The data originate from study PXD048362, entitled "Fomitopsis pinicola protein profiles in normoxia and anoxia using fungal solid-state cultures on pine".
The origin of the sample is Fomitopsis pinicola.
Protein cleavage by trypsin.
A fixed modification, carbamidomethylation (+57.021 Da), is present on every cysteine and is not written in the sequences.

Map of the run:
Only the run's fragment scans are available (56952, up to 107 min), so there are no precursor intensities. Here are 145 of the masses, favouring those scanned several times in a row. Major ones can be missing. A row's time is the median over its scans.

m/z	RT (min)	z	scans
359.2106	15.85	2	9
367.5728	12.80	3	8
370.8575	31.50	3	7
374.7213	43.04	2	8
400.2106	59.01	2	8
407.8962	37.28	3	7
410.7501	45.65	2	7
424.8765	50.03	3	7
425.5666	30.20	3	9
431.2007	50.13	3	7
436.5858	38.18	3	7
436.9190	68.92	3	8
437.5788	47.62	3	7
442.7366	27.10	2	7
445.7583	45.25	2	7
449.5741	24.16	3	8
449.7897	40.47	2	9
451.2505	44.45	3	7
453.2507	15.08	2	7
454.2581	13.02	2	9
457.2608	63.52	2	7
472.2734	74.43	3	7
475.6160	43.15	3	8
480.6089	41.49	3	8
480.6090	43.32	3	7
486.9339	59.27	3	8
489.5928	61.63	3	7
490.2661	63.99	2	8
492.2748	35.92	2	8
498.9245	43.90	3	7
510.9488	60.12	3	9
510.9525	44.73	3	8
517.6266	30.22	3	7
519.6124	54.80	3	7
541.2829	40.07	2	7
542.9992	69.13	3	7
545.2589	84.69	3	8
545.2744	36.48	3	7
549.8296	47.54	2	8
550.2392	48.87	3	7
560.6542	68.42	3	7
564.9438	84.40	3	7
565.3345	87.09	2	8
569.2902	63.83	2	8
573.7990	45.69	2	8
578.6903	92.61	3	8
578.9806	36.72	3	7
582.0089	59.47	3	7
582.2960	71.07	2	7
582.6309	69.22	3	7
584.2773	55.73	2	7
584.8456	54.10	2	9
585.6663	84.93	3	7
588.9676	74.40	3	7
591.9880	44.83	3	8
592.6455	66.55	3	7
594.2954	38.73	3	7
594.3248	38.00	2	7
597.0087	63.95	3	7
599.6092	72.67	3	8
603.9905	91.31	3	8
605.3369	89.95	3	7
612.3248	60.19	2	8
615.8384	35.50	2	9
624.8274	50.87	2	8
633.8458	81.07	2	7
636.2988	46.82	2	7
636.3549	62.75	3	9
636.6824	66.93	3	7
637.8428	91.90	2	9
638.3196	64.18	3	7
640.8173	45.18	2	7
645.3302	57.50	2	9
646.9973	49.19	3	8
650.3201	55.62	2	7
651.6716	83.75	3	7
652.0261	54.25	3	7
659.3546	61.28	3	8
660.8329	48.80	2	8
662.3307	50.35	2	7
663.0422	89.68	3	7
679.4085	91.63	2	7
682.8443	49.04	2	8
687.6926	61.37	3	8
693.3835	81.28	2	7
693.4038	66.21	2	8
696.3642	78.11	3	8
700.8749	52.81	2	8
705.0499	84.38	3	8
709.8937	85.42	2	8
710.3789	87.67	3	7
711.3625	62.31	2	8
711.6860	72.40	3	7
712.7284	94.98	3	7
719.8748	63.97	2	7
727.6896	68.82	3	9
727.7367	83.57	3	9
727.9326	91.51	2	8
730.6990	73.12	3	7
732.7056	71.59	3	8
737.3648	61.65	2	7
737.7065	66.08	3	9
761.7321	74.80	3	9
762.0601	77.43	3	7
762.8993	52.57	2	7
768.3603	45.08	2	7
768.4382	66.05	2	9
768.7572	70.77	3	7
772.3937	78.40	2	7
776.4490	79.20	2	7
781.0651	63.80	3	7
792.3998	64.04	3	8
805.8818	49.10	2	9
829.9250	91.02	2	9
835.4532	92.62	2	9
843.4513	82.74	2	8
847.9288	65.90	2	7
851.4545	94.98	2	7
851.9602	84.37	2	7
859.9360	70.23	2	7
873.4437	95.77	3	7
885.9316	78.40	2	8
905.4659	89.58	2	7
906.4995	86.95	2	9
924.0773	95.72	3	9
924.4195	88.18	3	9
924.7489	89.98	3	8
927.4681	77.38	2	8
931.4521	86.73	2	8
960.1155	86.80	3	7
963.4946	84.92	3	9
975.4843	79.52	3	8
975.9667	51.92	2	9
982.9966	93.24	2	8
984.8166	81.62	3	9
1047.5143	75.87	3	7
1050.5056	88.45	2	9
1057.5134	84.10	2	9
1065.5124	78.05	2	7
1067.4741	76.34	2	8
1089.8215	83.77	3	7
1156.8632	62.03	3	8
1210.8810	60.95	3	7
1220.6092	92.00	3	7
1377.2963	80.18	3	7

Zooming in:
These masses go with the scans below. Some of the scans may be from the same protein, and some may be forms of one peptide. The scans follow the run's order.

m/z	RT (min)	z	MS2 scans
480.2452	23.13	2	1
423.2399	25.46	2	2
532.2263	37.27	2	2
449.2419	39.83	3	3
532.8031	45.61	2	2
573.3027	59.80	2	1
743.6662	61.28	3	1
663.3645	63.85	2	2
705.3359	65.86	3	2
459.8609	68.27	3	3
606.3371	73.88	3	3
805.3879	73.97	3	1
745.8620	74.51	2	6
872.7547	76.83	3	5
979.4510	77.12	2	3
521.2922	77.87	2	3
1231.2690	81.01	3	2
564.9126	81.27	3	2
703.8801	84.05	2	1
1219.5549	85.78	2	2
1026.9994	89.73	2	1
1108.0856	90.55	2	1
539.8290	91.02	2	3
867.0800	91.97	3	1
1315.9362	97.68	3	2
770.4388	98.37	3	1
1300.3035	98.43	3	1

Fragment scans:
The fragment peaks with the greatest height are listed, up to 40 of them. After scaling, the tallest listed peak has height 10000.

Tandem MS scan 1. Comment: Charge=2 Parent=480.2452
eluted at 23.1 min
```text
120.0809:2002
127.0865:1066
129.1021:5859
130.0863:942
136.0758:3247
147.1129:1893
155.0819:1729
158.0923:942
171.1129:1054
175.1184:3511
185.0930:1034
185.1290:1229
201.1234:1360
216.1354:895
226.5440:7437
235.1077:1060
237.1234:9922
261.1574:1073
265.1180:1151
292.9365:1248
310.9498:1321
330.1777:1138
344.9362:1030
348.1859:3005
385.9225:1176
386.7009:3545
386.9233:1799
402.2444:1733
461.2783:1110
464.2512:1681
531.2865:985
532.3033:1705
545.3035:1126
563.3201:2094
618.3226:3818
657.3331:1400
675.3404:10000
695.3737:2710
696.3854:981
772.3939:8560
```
Identified fragments: 147.1129: y1 +K | 261.1574: y2 +N | 348.1859: y3 +S | 461.2783: y4 +I | 532.3033: y5 +A | 695.3737: y6 +Y | 265.1180: b2 +TY | 129.1021: y1-H2O | 130.0863: y1-NH3 | 330.1777: y3-H2O | 237.1234: a2 | 136.0758: immonium Y
Matches:
- TYYAISNK (0.99)
From: Nitroreductase domain-containing protein (FOMPIDRAFT_1025316, S8DVH2, Fomitopsis schrenkii)
Likely co-fragmented peptide: SKFTVTPGSEQVR (3+), giving 175.1184: y1 | 216.1354: b2 | 402.2444: y3 | 464.2512: b4 | 531.2865: y4 | 563.3201: b5 | 618.3226: y5 | 675.3404: y6 | 772.3939: y7

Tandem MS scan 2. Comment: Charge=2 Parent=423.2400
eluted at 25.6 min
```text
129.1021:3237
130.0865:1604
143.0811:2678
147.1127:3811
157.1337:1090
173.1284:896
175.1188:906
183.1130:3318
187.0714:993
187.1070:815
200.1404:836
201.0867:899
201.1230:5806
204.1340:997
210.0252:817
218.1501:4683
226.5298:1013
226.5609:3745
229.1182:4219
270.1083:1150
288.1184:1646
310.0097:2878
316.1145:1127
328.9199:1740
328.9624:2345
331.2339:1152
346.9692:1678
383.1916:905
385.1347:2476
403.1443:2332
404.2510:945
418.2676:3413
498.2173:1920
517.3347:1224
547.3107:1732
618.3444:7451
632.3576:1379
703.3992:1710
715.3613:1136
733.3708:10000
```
Identified fragments: 147.1127: y1 +K | 204.1340: y2 +G | 404.2510: y4 +SL | 517.3347: y5 +I | 632.3576: y6 +D | 703.3992: y7 +A | 143.0811: b2 +AA | 129.1021: y1-H2O | 130.0865: y1-NH3 | 187.1070: y2-NH3
Matches:
- AAADISLGK (0.99)
From: GDP-mannose 4,6-dehydratase (FOMPIDRAFT_1122381, S8EB76, Fomitopsis schrenkii)
Likely co-fragmented peptide: LDAESIAK (2+), giving 218.1501: y2 | 229.1182: b2 | 331.2339: y3 | 418.2676: y4 | 547.3107: y5 | 618.3444: y6 | 733.3708: y7

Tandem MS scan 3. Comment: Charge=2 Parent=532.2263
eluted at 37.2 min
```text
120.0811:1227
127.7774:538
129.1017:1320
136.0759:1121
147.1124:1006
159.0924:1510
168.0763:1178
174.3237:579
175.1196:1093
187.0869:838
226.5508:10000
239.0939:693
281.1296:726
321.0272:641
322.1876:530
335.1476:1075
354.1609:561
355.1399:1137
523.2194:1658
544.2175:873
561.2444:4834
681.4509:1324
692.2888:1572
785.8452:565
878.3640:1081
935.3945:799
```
Identified fragments: 175.1196: y1 +R | 335.1476: y2 +C | 561.2444: y4 +PE | 281.1296: y4^2 | 692.2888: y5 +M | 878.3640: y6 +W | 935.3945: y7 +G | 544.2175: y4-NH3 | 168.0763: b2-H2O | 354.1609: b3-H2O | 355.1399: b3-NH3 | 523.2194: precursor-H2O^2 | 159.0924: immonium W
Matches:
- QGWMPECR (0.99)
From: Glycoside hydrolase family 92 protein (FOMPIDRAFT_131733, S8G2M2, Fomitopsis schrenkii)

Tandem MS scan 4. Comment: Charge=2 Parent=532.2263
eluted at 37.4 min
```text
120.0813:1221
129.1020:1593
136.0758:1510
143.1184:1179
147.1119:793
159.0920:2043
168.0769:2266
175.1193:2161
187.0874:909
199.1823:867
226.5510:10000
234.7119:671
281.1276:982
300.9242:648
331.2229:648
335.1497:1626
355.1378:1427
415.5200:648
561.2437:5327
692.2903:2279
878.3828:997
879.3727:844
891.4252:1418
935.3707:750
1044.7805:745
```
Same precursor as scan 3 and at about the same time. Shared peaks include that scan's y1, y2, y4, y4^2 and y5.
Identified fragments: 175.1193: y1 +R | 335.1497: y2 +C | 561.2437: y4 +PE | 281.1276: y4^2 | 692.2903: y5 +M | 935.3707: y7 +GW | 168.0769: b2-H2O | 355.1378: b3-NH3 | 159.0920: immonium W
Matches:
- QGWMPECR (0.99)
From: Glycoside hydrolase family 92 protein (FOMPIDRAFT_131733, S8G2M2, Fomitopsis schrenkii)

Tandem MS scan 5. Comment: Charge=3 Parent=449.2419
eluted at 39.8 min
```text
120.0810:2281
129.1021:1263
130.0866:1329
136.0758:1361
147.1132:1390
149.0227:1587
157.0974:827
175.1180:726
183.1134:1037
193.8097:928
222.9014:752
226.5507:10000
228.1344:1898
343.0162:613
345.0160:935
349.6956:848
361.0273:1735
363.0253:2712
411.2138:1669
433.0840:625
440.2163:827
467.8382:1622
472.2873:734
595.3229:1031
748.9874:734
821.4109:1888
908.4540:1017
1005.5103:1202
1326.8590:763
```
Identified fragments: 147.1132: y1 +K | 595.3229: y4 +EYR | 821.4109: y6 +PE | 411.2138: y6^2 | 908.4540: y7 +S | 1005.5103: y8 +P | 228.1344: b2 +LN | 129.1021: y1-H2O | 130.0866: y1-NH3 | 136.0758: immonium Y
Matches:
- LNLPSPEEYRK (0.99)
From: GDP-mannose 4,6-dehydratase (FOMPIDRAFT_1122381, S8EB76, Fomitopsis schrenkii)

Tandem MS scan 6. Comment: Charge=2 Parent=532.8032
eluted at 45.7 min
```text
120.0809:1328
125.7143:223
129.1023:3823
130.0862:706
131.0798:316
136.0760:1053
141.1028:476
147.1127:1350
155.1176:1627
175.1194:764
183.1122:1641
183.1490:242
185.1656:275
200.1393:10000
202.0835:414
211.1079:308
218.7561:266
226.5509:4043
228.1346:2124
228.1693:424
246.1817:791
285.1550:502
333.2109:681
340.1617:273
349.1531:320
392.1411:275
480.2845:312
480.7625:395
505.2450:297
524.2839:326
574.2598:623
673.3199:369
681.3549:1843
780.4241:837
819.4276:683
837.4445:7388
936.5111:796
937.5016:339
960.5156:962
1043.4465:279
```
Identified fragments: 147.1127: y1 +K | 246.1817: y2 +V | 837.4445: y7 | 936.5111: y8 +V | 228.1693: b2 +KV | 819.4276: b7 | 129.1023: y1-H2O | 130.0862: y1-NH3 | 524.2839: precursor-NH3^2 | 120.0809: immonium F
Matches:
- KVDFESLVK (0.95)
From: GDP-mannose 4,6-dehydratase (FOMPIDRAFT_1122381, S8EB76, Fomitopsis schrenkii)
Likely co-fragmented peptide: NIGVSNFSVK (2+), giving 228.1346: b2 | 285.1550: b3 | 480.2845: y4 | 681.3549: y6 | 780.4241: y7

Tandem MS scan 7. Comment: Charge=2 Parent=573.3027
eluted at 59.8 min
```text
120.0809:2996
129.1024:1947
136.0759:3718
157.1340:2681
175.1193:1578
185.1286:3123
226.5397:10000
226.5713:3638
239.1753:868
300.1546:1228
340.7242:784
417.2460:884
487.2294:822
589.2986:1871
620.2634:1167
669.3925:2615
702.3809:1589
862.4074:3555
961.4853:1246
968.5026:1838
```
Identified fragments: 175.1193: y1 +R | 417.2460: y3 +IE | 589.2986: y5 +GD | 702.3809: y6 +L | 862.4074: y7 +C | 961.4853: y8 +V | 185.1286: b2 +AL | 157.1340: a2
Matches:
- ALVCLGDIER (0.99)
From: DNA/RNA-binding domain-containing protein (FOMPIDRAFT_1048453, S8EA49, Fomitopsis schrenkii)

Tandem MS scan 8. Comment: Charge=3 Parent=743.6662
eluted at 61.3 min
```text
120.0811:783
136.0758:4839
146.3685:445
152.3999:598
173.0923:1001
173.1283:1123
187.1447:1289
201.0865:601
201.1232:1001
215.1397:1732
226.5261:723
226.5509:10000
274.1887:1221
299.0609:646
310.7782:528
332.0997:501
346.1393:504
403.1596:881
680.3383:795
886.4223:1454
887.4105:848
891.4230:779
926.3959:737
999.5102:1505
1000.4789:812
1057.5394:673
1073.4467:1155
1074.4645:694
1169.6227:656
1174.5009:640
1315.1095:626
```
Identified fragments: 886.4223: y7 | 999.5102: y8 +L | 1169.6227: y10 +GI | 201.0865: b2 +EA | 346.1393: b3-H2O | 403.1596: b4-H2O | 173.0923: a2 | 332.0997: internal CNG | 120.0811: immonium F | 136.0758: immonium Y
Matches:
- EAYGMYACNGILFNHESPR (0.60)
- something else (0.40)
From: GDP-mannose 4,6-dehydratase (FOMPIDRAFT_1122381, S8EB76, Fomitopsis schrenkii), if the peptide is right

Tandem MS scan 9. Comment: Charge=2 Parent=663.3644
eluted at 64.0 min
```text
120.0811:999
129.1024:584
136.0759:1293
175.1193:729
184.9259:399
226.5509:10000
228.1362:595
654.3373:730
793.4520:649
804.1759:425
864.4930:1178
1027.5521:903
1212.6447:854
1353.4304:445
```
Identified fragments: 175.1193: y1 +R | 793.4520: y6 | 864.4930: y7 +A | 1027.5521: y8 +Y | 1212.6447: y11 +GGA | 228.1362: b3 +IGG | 136.0759: immonium Y
Matches:
- IGGAYAYQTLLR (0.99)
From: Amidohydrolase 3 domain-containing protein (FOMPIDRAFT_1017379, S8FB53, Fomitopsis schrenkii)

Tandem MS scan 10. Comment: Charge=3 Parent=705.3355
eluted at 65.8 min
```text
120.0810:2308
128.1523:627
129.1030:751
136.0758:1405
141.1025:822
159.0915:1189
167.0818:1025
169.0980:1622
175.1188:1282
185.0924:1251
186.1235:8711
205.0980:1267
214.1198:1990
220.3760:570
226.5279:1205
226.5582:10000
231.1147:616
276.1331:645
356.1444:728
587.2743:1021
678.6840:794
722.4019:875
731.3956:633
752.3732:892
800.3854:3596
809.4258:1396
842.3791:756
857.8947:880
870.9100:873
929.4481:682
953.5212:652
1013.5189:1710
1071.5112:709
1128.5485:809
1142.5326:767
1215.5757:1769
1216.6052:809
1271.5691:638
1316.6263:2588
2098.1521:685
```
Identified fragments: 175.1188: y1 +R | 722.4019: y6 | 809.4258: y7 +S | 1013.5189: y9 +GF | 1128.5485: y10 +D | 1215.5757: y11 +S | 1316.6263: y12 +T | 800.3854: y15^2 +PSV | 857.8947: y16^2 +D | 214.1198: b2 +NV | 186.1235: a2 | 167.0818: internal PS-H2O | 185.0924: internal PS | 205.0980: internal GF | 120.0810: immonium F | 159.0915: immonium W
Matches:
- NVWDPSVTSDGFSGFSQKR (0.99)
From: Glycoside hydrolase family 92 protein (FOMPIDRAFT_131733, S8G2M2, Fomitopsis schrenkii)

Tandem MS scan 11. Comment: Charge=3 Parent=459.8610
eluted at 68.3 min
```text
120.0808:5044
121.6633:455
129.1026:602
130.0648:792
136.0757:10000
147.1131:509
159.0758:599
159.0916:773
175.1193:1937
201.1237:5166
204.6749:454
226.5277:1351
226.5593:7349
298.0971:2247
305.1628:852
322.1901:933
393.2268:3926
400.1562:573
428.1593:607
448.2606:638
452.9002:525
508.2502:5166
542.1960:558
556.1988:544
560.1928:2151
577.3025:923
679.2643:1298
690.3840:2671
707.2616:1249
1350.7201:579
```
Identified fragments: 175.1193: y1 +R | 322.1901: y2 +F | 393.2268: y3 +A | 508.2502: y4 +D | 298.0971: b2 +CH | 560.1928: b4 +FD | 707.2616: b5 +F | 305.1628: y2-NH3 | 679.2643: a5 | 120.0808: immonium F | 136.0757: immonium Y
Matches:
- CHFDFYDAFR (0.99)
From: Glycoside hydrolase family 92 protein (FOMPIDRAFT_131733, S8G2M2, Fomitopsis schrenkii)

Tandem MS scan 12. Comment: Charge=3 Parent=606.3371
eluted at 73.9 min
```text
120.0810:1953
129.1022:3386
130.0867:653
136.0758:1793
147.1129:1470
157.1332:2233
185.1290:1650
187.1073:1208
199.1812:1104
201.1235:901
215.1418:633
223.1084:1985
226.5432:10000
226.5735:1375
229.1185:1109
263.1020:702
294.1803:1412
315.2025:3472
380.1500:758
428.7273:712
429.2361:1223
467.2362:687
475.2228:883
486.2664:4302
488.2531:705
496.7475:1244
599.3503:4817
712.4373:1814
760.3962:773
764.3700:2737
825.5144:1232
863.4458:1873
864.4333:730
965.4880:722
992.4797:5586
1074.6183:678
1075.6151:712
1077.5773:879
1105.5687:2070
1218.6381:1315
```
Identified fragments: 147.1129: y1 +K | 315.2025: y3 +PA | 486.2664: y5 +GN | 599.3503: y6 +L | 712.4373: y7 +L | 825.5144: y8 +L | 467.2362: b3 +YFR | 764.3700: b6 +PAE | 863.4458: b7 +V | 992.4797: b8 +E | 496.7475: b8^2 | 1105.5687: b9 +L | 1218.6381: b10 +L | 129.1022: y1-H2O | 130.0867: y1-NH3 | 201.1235: y2-NH3 | 1077.5773: a9 | 229.1185: internal EV | 120.0810: immonium F | 136.0758: immonium Y
Matches:
- YFRPAEVELLLGNPAK (0.99)
From: GDP-mannose 4,6-dehydratase (FOMPIDRAFT_1122381, S8EB76, Fomitopsis schrenkii)

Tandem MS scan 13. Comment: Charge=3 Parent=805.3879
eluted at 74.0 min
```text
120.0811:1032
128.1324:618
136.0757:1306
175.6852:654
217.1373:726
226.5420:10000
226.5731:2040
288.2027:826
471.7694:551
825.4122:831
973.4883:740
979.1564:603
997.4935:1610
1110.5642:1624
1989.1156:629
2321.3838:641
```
Identified fragments: 825.4122: y7 | 997.4935: y9 +AT | 1110.5642: y10 +L | 217.1373: a2 | 120.0811: immonium F
Matches:
- MLQQESPEDFVLATGEMHPVR (0.60)
- something else (0.40)
From: GDP-mannose 4,6-dehydratase (FOMPIDRAFT_1122381, S8EB76, Fomitopsis schrenkii), if the peptide is right

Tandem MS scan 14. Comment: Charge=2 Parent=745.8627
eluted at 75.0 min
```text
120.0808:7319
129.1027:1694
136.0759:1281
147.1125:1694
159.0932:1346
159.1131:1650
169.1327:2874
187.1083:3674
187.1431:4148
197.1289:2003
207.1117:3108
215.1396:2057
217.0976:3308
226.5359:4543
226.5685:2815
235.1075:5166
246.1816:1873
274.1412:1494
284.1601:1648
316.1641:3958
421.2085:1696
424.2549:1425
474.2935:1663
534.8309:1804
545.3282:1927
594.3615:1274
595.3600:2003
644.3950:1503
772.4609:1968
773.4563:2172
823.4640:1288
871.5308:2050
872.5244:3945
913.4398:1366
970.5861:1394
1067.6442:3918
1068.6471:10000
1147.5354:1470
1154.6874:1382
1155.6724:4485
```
Identified fragments: 913.4398: y7 | 1147.5354: y9 +YA | 215.1396: b2 +TL | 197.1289: b2-H2O | 187.1431: a2 | 120.0808: immonium F | 136.0759: immonium Y
Matches:
- TLEYAYEDFAIR (0.90)
From: Glycoside hydrolase family 92 protein (FOMPIDRAFT_131733, S8G2M2, Fomitopsis schrenkii)

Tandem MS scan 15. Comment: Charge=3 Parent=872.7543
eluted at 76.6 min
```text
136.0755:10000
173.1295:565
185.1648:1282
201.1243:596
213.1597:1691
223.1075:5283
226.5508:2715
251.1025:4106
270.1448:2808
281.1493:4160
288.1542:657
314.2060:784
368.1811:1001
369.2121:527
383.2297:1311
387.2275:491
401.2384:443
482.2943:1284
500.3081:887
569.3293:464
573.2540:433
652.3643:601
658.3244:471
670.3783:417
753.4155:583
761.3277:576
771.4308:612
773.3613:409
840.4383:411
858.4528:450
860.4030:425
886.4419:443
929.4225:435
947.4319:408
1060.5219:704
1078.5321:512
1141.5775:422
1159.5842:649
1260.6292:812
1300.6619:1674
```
Identified fragments: 658.3244: y6 | 773.3613: y7 +D | 886.4419: y8 +L | 1300.6619: y12 | 136.0755: immonium Y
Matches:
- QSNVYNQYGYVPFAVLDTHSTGR (0.60)
- SISINLMGRSTSGFCQGGGVGGFGGGR (0.10)
- something else (0.30)
From: Glycoside hydrolase family 92 protein (FOMPIDRAFT_131733, S8G2M2, Fomitopsis schrenkii), if the peptide is right
Likely co-fragmented peptide: VLTSVSTTSNSVTVSYV (2+), giving 213.1597: b2 | 281.1493: y2 | 314.2060: b3 | 368.1811: y3 | 401.2384: b4 | 500.3081: b5

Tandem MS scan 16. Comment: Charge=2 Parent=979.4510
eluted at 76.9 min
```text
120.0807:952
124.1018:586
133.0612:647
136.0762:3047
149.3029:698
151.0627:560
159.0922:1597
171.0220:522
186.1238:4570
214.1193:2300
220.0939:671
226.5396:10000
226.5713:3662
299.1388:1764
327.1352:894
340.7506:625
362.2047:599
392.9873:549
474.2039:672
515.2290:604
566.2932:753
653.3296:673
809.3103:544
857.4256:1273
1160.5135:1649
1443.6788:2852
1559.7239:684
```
Against scan 10, the neutral mass is about 156.10 Da lighter. The peaks in common include scan 10's b2. Shifted by that mass: that scan's y6 to 566.2932 (y5 here), y7 to 653.3296 (y6 here), y9 to 857.4256 (y8 here), y12 to 1160.5135 (y11 here).
Identified fragments: 362.2047: y3 +SQK | 566.2932: y5 +GF | 653.3296: y6 +S | 857.4256: y8 +GF | 1160.5135: y11 +TSD | 1443.6788: y14 +PSV | 214.1193: b2 +NV | 515.2290: b4 +WD | 186.1238: a2 | 120.0807: immonium F | 159.0922: immonium W
Matches:
- NVWDPSVTSDGFSGFSQK (0.90)
From: Glycoside hydrolase family 92 protein (FOMPIDRAFT_131733, S8G2M2, Fomitopsis schrenkii)

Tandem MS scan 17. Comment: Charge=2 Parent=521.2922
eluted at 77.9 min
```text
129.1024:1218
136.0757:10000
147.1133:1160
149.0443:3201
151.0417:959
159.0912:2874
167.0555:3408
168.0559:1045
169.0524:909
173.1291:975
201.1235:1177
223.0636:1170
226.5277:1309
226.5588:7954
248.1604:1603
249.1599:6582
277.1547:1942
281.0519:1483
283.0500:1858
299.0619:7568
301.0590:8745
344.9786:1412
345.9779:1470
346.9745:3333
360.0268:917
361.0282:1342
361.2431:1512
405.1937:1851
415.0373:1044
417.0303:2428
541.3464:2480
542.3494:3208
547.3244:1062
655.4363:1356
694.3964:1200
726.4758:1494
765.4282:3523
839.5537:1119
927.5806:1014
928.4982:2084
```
Identified fragments: 147.1133: y1 +K | 248.1604: y2 +T | 361.2431: y3 +I | 547.3244: y4 +W | 694.3964: y5 +F | 765.4282: y6 +A | 928.4982: y7 +Y | 277.1547: b2 +LY | 129.1024: y1-H2O | 249.1599: a2 | 405.1937: internal AFW | 136.0757: immonium Y | 159.0912: immonium W
Matches:
- LYAFWITK (0.99)
From: GDP-mannose 4,6-dehydratase (FOMPIDRAFT_1122381, S8EB76, Fomitopsis schrenkii)

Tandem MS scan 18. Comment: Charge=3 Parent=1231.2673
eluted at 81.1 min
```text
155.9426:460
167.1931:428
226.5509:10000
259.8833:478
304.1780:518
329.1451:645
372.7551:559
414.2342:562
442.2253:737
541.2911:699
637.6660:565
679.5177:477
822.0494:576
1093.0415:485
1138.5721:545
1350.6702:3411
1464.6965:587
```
Identified fragments: 1138.5721: y11 | 1350.6702: y13 +PD | 329.1451: b4 | 442.2253: b5 +I | 541.2911: b6 +V
Matches:
- VGGDIVIEVTADKDAVNNCGNSLPDSLSTGGFNTVR (0.60)
- something else (0.40)
From: Glycoside hydrolase family 92 protein (FOMPIDRAFT_131733, S8G2M2, Fomitopsis schrenkii), if the peptide is right

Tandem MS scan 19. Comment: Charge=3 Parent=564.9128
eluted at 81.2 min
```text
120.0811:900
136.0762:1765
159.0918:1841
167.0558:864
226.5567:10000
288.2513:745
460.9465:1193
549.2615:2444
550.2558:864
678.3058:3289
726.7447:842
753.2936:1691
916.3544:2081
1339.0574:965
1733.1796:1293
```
Identified fragments: 549.2615: y4 | 678.3058: y5 +E | 753.2936: b7 | 916.3544: b8 +Y | 136.0762: immonium Y | 159.0918: immonium W
Matches:
- DWGHAADYVEGMWR (0.90)
From: GDP-mannose 4,6-dehydratase (FOMPIDRAFT_1122381, S8EB76, Fomitopsis schrenkii)

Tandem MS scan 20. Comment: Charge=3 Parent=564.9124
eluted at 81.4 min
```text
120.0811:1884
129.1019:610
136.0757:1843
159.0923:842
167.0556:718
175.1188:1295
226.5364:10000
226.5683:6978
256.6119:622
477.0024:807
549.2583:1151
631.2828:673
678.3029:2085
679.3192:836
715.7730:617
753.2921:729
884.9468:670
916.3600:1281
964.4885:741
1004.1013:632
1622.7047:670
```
The same precursor as scan 19 and at about the same time. Recurring here: that scan's b7, b8, y4 and y5.
Identified fragments: 175.1188: y1 +R | 549.2583: y4 +GMW | 678.3029: y5 +E | 753.2921: b7 | 916.3600: b8 +Y | 136.0757: immonium Y | 159.0923: immonium W
Matches:
- DWGHAADYVEGMWR (0.90)
From: GDP-mannose 4,6-dehydratase (FOMPIDRAFT_1122381, S8EB76, Fomitopsis schrenkii)

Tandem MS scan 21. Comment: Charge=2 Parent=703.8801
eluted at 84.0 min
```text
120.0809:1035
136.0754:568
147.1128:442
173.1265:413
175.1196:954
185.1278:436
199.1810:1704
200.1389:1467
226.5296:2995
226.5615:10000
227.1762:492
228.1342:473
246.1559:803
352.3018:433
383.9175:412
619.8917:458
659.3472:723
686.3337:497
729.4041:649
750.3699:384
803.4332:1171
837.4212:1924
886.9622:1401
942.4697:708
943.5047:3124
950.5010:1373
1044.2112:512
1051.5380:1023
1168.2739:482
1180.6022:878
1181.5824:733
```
Identified fragments: 175.1196: y1 +R | 803.4332: y7 | 950.5010: y8 +F | 1051.5380: y9 +T | 1180.6022: y10 +E | 227.1762: b2 +LL | 199.1810: a2 | 120.0809: immonium F
Matches:
- LLETFGELISER (0.90)
From: DNA/RNA-binding domain-containing protein (FOMPIDRAFT_1048453, S8EA49, Fomitopsis schrenkii)

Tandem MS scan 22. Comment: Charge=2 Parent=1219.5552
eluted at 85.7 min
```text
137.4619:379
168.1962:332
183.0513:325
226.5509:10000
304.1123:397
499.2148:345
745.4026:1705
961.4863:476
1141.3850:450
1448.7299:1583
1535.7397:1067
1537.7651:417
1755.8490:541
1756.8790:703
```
Identified fragments: 745.4026: y6 | 961.4863: y8 +TD | 1448.7299: y13 | 1535.7397: y14 +S | 1755.8490: y16 +GY
Matches:
- FSTDMTGYSPAGYVTDPTQMIR (0.60)
- something else (0.40)
From: Glycoside hydrolase family 92 protein (FOMPIDRAFT_131733, S8G2M2, Fomitopsis schrenkii), if the peptide is right

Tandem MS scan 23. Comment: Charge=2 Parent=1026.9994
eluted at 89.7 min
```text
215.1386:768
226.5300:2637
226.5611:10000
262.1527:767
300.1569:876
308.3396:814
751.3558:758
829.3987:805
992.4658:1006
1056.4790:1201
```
Identified fragments: 262.1527: y2 +SR | 1056.4790: y9 | 300.1569: b3 +ELG | 215.1386: a2
Matches:
- ELGIDLDQLYAAM[Oxidation]VQDSR (0.60)
- something else (0.40)
From: Glycoside hydrolase family 92 protein (FOMPIDRAFT_131733, S8G2M2, Fomitopsis schrenkii), if the peptide is right

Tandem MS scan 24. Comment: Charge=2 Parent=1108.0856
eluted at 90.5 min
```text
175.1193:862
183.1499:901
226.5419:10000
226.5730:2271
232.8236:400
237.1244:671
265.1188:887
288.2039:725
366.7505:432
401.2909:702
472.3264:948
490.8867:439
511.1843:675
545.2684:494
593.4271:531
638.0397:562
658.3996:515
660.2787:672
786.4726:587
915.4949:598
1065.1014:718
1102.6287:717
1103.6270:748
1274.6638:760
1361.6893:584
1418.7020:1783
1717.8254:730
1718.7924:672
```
Identified fragments: 175.1193: y1 +R | 288.2039: y2 +I | 401.2909: y3 +I | 472.3264: y4 +A | 1103.6270: y10
Matches:
- [Acetyl]-ASPDLLPYNVSLTDQSAIIR (0.80)
- IHNAYMMAAAWRIIGDLLR (0.05)
From: Transmembrane protein (DAEQUDRAFT_726112, A0A165QQT3, Daedalea quercina), if the peptide is right

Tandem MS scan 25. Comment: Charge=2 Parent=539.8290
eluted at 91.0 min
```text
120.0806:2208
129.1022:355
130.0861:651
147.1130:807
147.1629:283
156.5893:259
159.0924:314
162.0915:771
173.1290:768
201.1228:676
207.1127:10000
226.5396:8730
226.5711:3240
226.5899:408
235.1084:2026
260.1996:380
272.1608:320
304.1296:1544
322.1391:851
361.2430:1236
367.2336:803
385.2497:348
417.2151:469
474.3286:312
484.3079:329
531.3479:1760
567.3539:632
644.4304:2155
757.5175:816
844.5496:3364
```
Identified fragments: 147.1130: y1 +K | 260.1996: y2 +I | 361.2430: y3 +T | 474.3286: y4 +I | 531.3479: y5 +G | 644.4304: y6 +L | 757.5175: y7 +L | 844.5496: y8 +S | 235.1084: b2 +SF | 322.1391: b3 +S | 129.1022: y1-H2O | 130.0861: y1-NH3 | 304.1296: b3-H2O | 417.2151: b4-H2O | 207.1127: a2 | 173.1290: internal SL-CO | 201.1228: internal SL | 272.1608: internal GIT | 120.0806: immonium F
Matches:
- SFSLLGITIK (0.99)
From: GDP-mannose 4,6-dehydratase (FOMPIDRAFT_1122381, S8EB76, Fomitopsis schrenkii)

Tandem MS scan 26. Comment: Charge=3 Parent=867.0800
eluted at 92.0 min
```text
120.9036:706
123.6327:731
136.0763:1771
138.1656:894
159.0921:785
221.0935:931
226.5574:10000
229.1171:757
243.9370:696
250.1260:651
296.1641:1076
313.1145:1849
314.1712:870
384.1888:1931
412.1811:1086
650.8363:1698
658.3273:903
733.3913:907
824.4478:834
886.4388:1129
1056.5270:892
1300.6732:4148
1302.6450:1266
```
Identified fragments: 658.3273: y6 | 886.4388: y8 +LD | 1300.6732: y12 | 650.8363: y12^2 | 313.1145: b3 +[Gln->pyro-Glu]-QSN | 412.1811: b4 +V | 384.1888: a4 | 136.0763: immonium Y
Matches:
- [Gln->pyro-Glu]-QSNVYNQYGYVPFAVLDTHSTGR (0.90)
From: Glycoside hydrolase family 92 protein (FOMPIDRAFT_131733, S8G2M2, Fomitopsis schrenkii)

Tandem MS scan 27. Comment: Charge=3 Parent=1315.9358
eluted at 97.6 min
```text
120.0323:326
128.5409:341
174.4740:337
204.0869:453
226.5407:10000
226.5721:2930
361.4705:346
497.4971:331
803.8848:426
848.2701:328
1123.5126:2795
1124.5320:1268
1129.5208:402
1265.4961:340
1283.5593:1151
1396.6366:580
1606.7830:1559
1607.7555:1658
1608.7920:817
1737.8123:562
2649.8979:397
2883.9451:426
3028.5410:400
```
Identified fragments: 1123.5126: y10 | 1283.5593: y11 +C | 1396.6366: y12 +L | 1606.7830: y14 +PL | 803.8848: y14^2 | 1737.8123: y15 +M
Matches:
- GLSPMHDSGTGSSLGTYGNFEIMPLLCPGGFETCTVR (0.60)
- something else (0.40)
From: Glycoside hydrolase family 92 protein (FOMPIDRAFT_131733, S8G2M2, Fomitopsis schrenkii), if the peptide is right

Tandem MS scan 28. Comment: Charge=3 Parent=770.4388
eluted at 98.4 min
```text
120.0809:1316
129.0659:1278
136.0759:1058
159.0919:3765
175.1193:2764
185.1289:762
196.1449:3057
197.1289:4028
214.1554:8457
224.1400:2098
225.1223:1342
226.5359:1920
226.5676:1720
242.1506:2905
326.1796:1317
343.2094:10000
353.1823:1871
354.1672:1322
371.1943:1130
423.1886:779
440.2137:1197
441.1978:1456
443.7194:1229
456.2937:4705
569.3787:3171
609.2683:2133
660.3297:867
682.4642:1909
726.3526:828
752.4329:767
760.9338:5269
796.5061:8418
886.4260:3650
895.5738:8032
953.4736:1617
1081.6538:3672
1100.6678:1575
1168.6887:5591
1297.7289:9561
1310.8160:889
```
Identified fragments: 175.1193: y1 +R | 660.3297: y6 | 886.4260: y8 +PE | 443.7194: y8^2 | 1100.6678: b9 | 1310.8160: b11 +PI | 120.0809: immonium F
Matches:
- FLNLVRPFLPILPEVSSPDR (0.90)
From: Translocon Sec61/SecY plug domain-containing protein (FOMPIDRAFT_1022885, S8FVH0, Fomitopsis schrenkii)
Likely co-fragmented peptide: QIESWVNLLLPAR (2+), giving 242.1506: b2 | 343.2094: y3 | 371.1943: b3 | 456.2937: y4 | 569.3787: y5 | 682.4642: y6 | 796.5061: y7 | 895.5738: y8 | 1081.6538: y9 | 1168.6887: y10 | 1297.7289: y11

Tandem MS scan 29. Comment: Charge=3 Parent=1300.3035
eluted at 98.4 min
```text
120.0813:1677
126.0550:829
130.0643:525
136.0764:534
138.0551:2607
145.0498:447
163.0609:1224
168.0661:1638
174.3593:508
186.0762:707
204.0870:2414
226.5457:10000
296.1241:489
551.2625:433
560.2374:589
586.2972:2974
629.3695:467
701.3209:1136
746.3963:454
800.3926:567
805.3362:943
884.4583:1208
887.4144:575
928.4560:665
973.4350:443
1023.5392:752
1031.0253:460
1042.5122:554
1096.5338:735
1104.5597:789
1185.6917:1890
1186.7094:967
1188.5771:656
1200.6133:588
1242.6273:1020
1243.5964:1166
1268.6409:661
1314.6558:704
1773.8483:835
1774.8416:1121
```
Identified fragments: 586.2972: y5 | 701.3209: y6 +D | 928.4560: y8 +NI | 1242.6273: y12 | 1773.8483: y17 | 887.4144: y17^2 | 800.3926: b14^2 | 1023.5392: y9-H2O | 120.0813: immonium F | 136.0764: immonium Y | 1774.8416: y17 M+1
Matches:
- FTFPNGAKPYFTLDLANDLPESFAGGSLNIDPEQGR (0.60)
- something else (0.40)
From: Glycoside hydrolase family 92 protein (FOMPIDRAFT_131733, S8G2M2, Fomitopsis schrenkii), if the peptide is right

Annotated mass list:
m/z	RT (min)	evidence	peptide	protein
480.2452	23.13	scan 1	TYYAISNK	Nitroreductase domain-containing protein (S8DVH2)
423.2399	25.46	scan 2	AAADISLGK	GDP-mannose 4,6-dehydratase (S8EB76)
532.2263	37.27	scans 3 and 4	QGWMPECR	Glycoside hydrolase family 92 protein (S8G2M2)
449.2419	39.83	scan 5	LNLPSPEEYRK	GDP-mannose 4,6-dehydratase (S8EB76)
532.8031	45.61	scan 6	KVDFESLVK	GDP-mannose 4,6-dehydratase (S8EB76)
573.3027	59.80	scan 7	ALVCLGDIER	DNA/RNA-binding domain-containing protein (S8EA49)
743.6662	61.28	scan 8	EAYGMYACNGILFNHESPR (uncertain)	GDP-mannose 4,6-dehydratase (S8EB76), if the peptide is right
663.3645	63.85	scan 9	IGGAYAYQTLLR	Amidohydrolase 3 domain-containing protein (S8FB53)
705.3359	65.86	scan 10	NVWDPSVTSDGFSGFSQKR	Glycoside hydrolase family 92 protein (S8G2M2)
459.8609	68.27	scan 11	CHFDFYDAFR	Glycoside hydrolase family 92 protein (S8G2M2)
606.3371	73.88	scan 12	YFRPAEVELLLGNPAK	GDP-mannose 4,6-dehydratase (S8EB76)
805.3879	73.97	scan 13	MLQQESPEDFVLATGEMHPVR (uncertain)	GDP-mannose 4,6-dehydratase (S8EB76), if the peptide is right
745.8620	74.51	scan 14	TLEYAYEDFAIR	Glycoside hydrolase family 92 protein (S8G2M2)
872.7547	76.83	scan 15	QSNVYNQYGYVPFAVLDTHSTGR (uncertain)	Glycoside hydrolase family 92 protein (S8G2M2), if the peptide is right
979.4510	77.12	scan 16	NVWDPSVTSDGFSGFSQK	Glycoside hydrolase family 92 protein (S8G2M2)
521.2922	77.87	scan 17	LYAFWITK	GDP-mannose 4,6-dehydratase (S8EB76)
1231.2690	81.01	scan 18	VGGDIVIEVTADKDAVNNCGNSLPDSLSTGGFNTVR (uncertain)	Glycoside hydrolase family 92 protein (S8G2M2), if the peptide is right
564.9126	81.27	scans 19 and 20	DWGHAADYVEGMWR	GDP-mannose 4,6-dehydratase (S8EB76)
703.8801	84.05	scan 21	LLETFGELISER	DNA/RNA-binding domain-containing protein (S8EA49)
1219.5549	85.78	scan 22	FSTDMTGYSPAGYVTDPTQMIR (uncertain)	Glycoside hydrolase family 92 protein (S8G2M2), if the peptide is right
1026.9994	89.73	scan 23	ELGIDLDQLYAAM[Oxidation]VQDSR (uncertain)	Glycoside hydrolase family 92 protein (S8G2M2), if the peptide is right
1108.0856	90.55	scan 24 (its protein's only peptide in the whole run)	[Acetyl]-ASPDLLPYNVSLTDQSAIIR (uncertain)	Transmembrane protein (A0A165QQT3), if the peptide is right (rests on one peptide)
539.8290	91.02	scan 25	SFSLLGITIK	GDP-mannose 4,6-dehydratase (S8EB76)
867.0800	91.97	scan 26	[Gln->pyro-Glu]-QSNVYNQYGYVPFAVLDTHSTGR	Glycoside hydrolase family 92 protein (S8G2M2)
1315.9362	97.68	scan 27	GLSPMHDSGTGSSLGTYGNFEIMPLLCPGGFETCTVR (uncertain)	Glycoside hydrolase family 92 protein (S8G2M2), if the peptide is right
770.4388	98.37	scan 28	FLNLVRPFLPILPEVSSPDR	Translocon Sec61/SecY plug domain-containing protein (S8FVH0)
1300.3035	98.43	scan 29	FTFPNGAKPYFTLDLANDLPESFAGGSLNIDPEQGR (uncertain)	Glycoside hydrolase family 92 protein (S8G2M2), if the peptide is right

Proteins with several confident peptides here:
- Scans 2, 5, 6, 12, 17, 19, 20 and 25: 7 peptides of GDP-mannose 4,6-dehydratase (FOMPIDRAFT_1122381, S8EB76, Fomitopsis schrenkii). These scans cover residues 20-30, 191-198, 233-241, 255-268, 295-304, 330-345 and 355-363 of its 381 residues. Scans 8 and 13 may belong here too.
- Scans 3, 4, 10, 11, 14, 16 and 26: 6 peptides of Glycoside hydrolase family 92 protein (FOMPIDRAFT_131733, S8G2M2, Fomitopsis schrenkii). These scans cover residues 429-436, 496-518, 526-537, 561-579 and 790-799 of its 835 residues. Scans 15, 18, 22, 23, 27 and 29 may belong here too.
- Scans 7 and 21: 2 peptides of DNA/RNA-binding domain-containing protein (FOMPIDRAFT_1048453, S8EA49, Fomitopsis schrenkii). These scans cover residues 202-211 and 387-398 of its 1039 residues.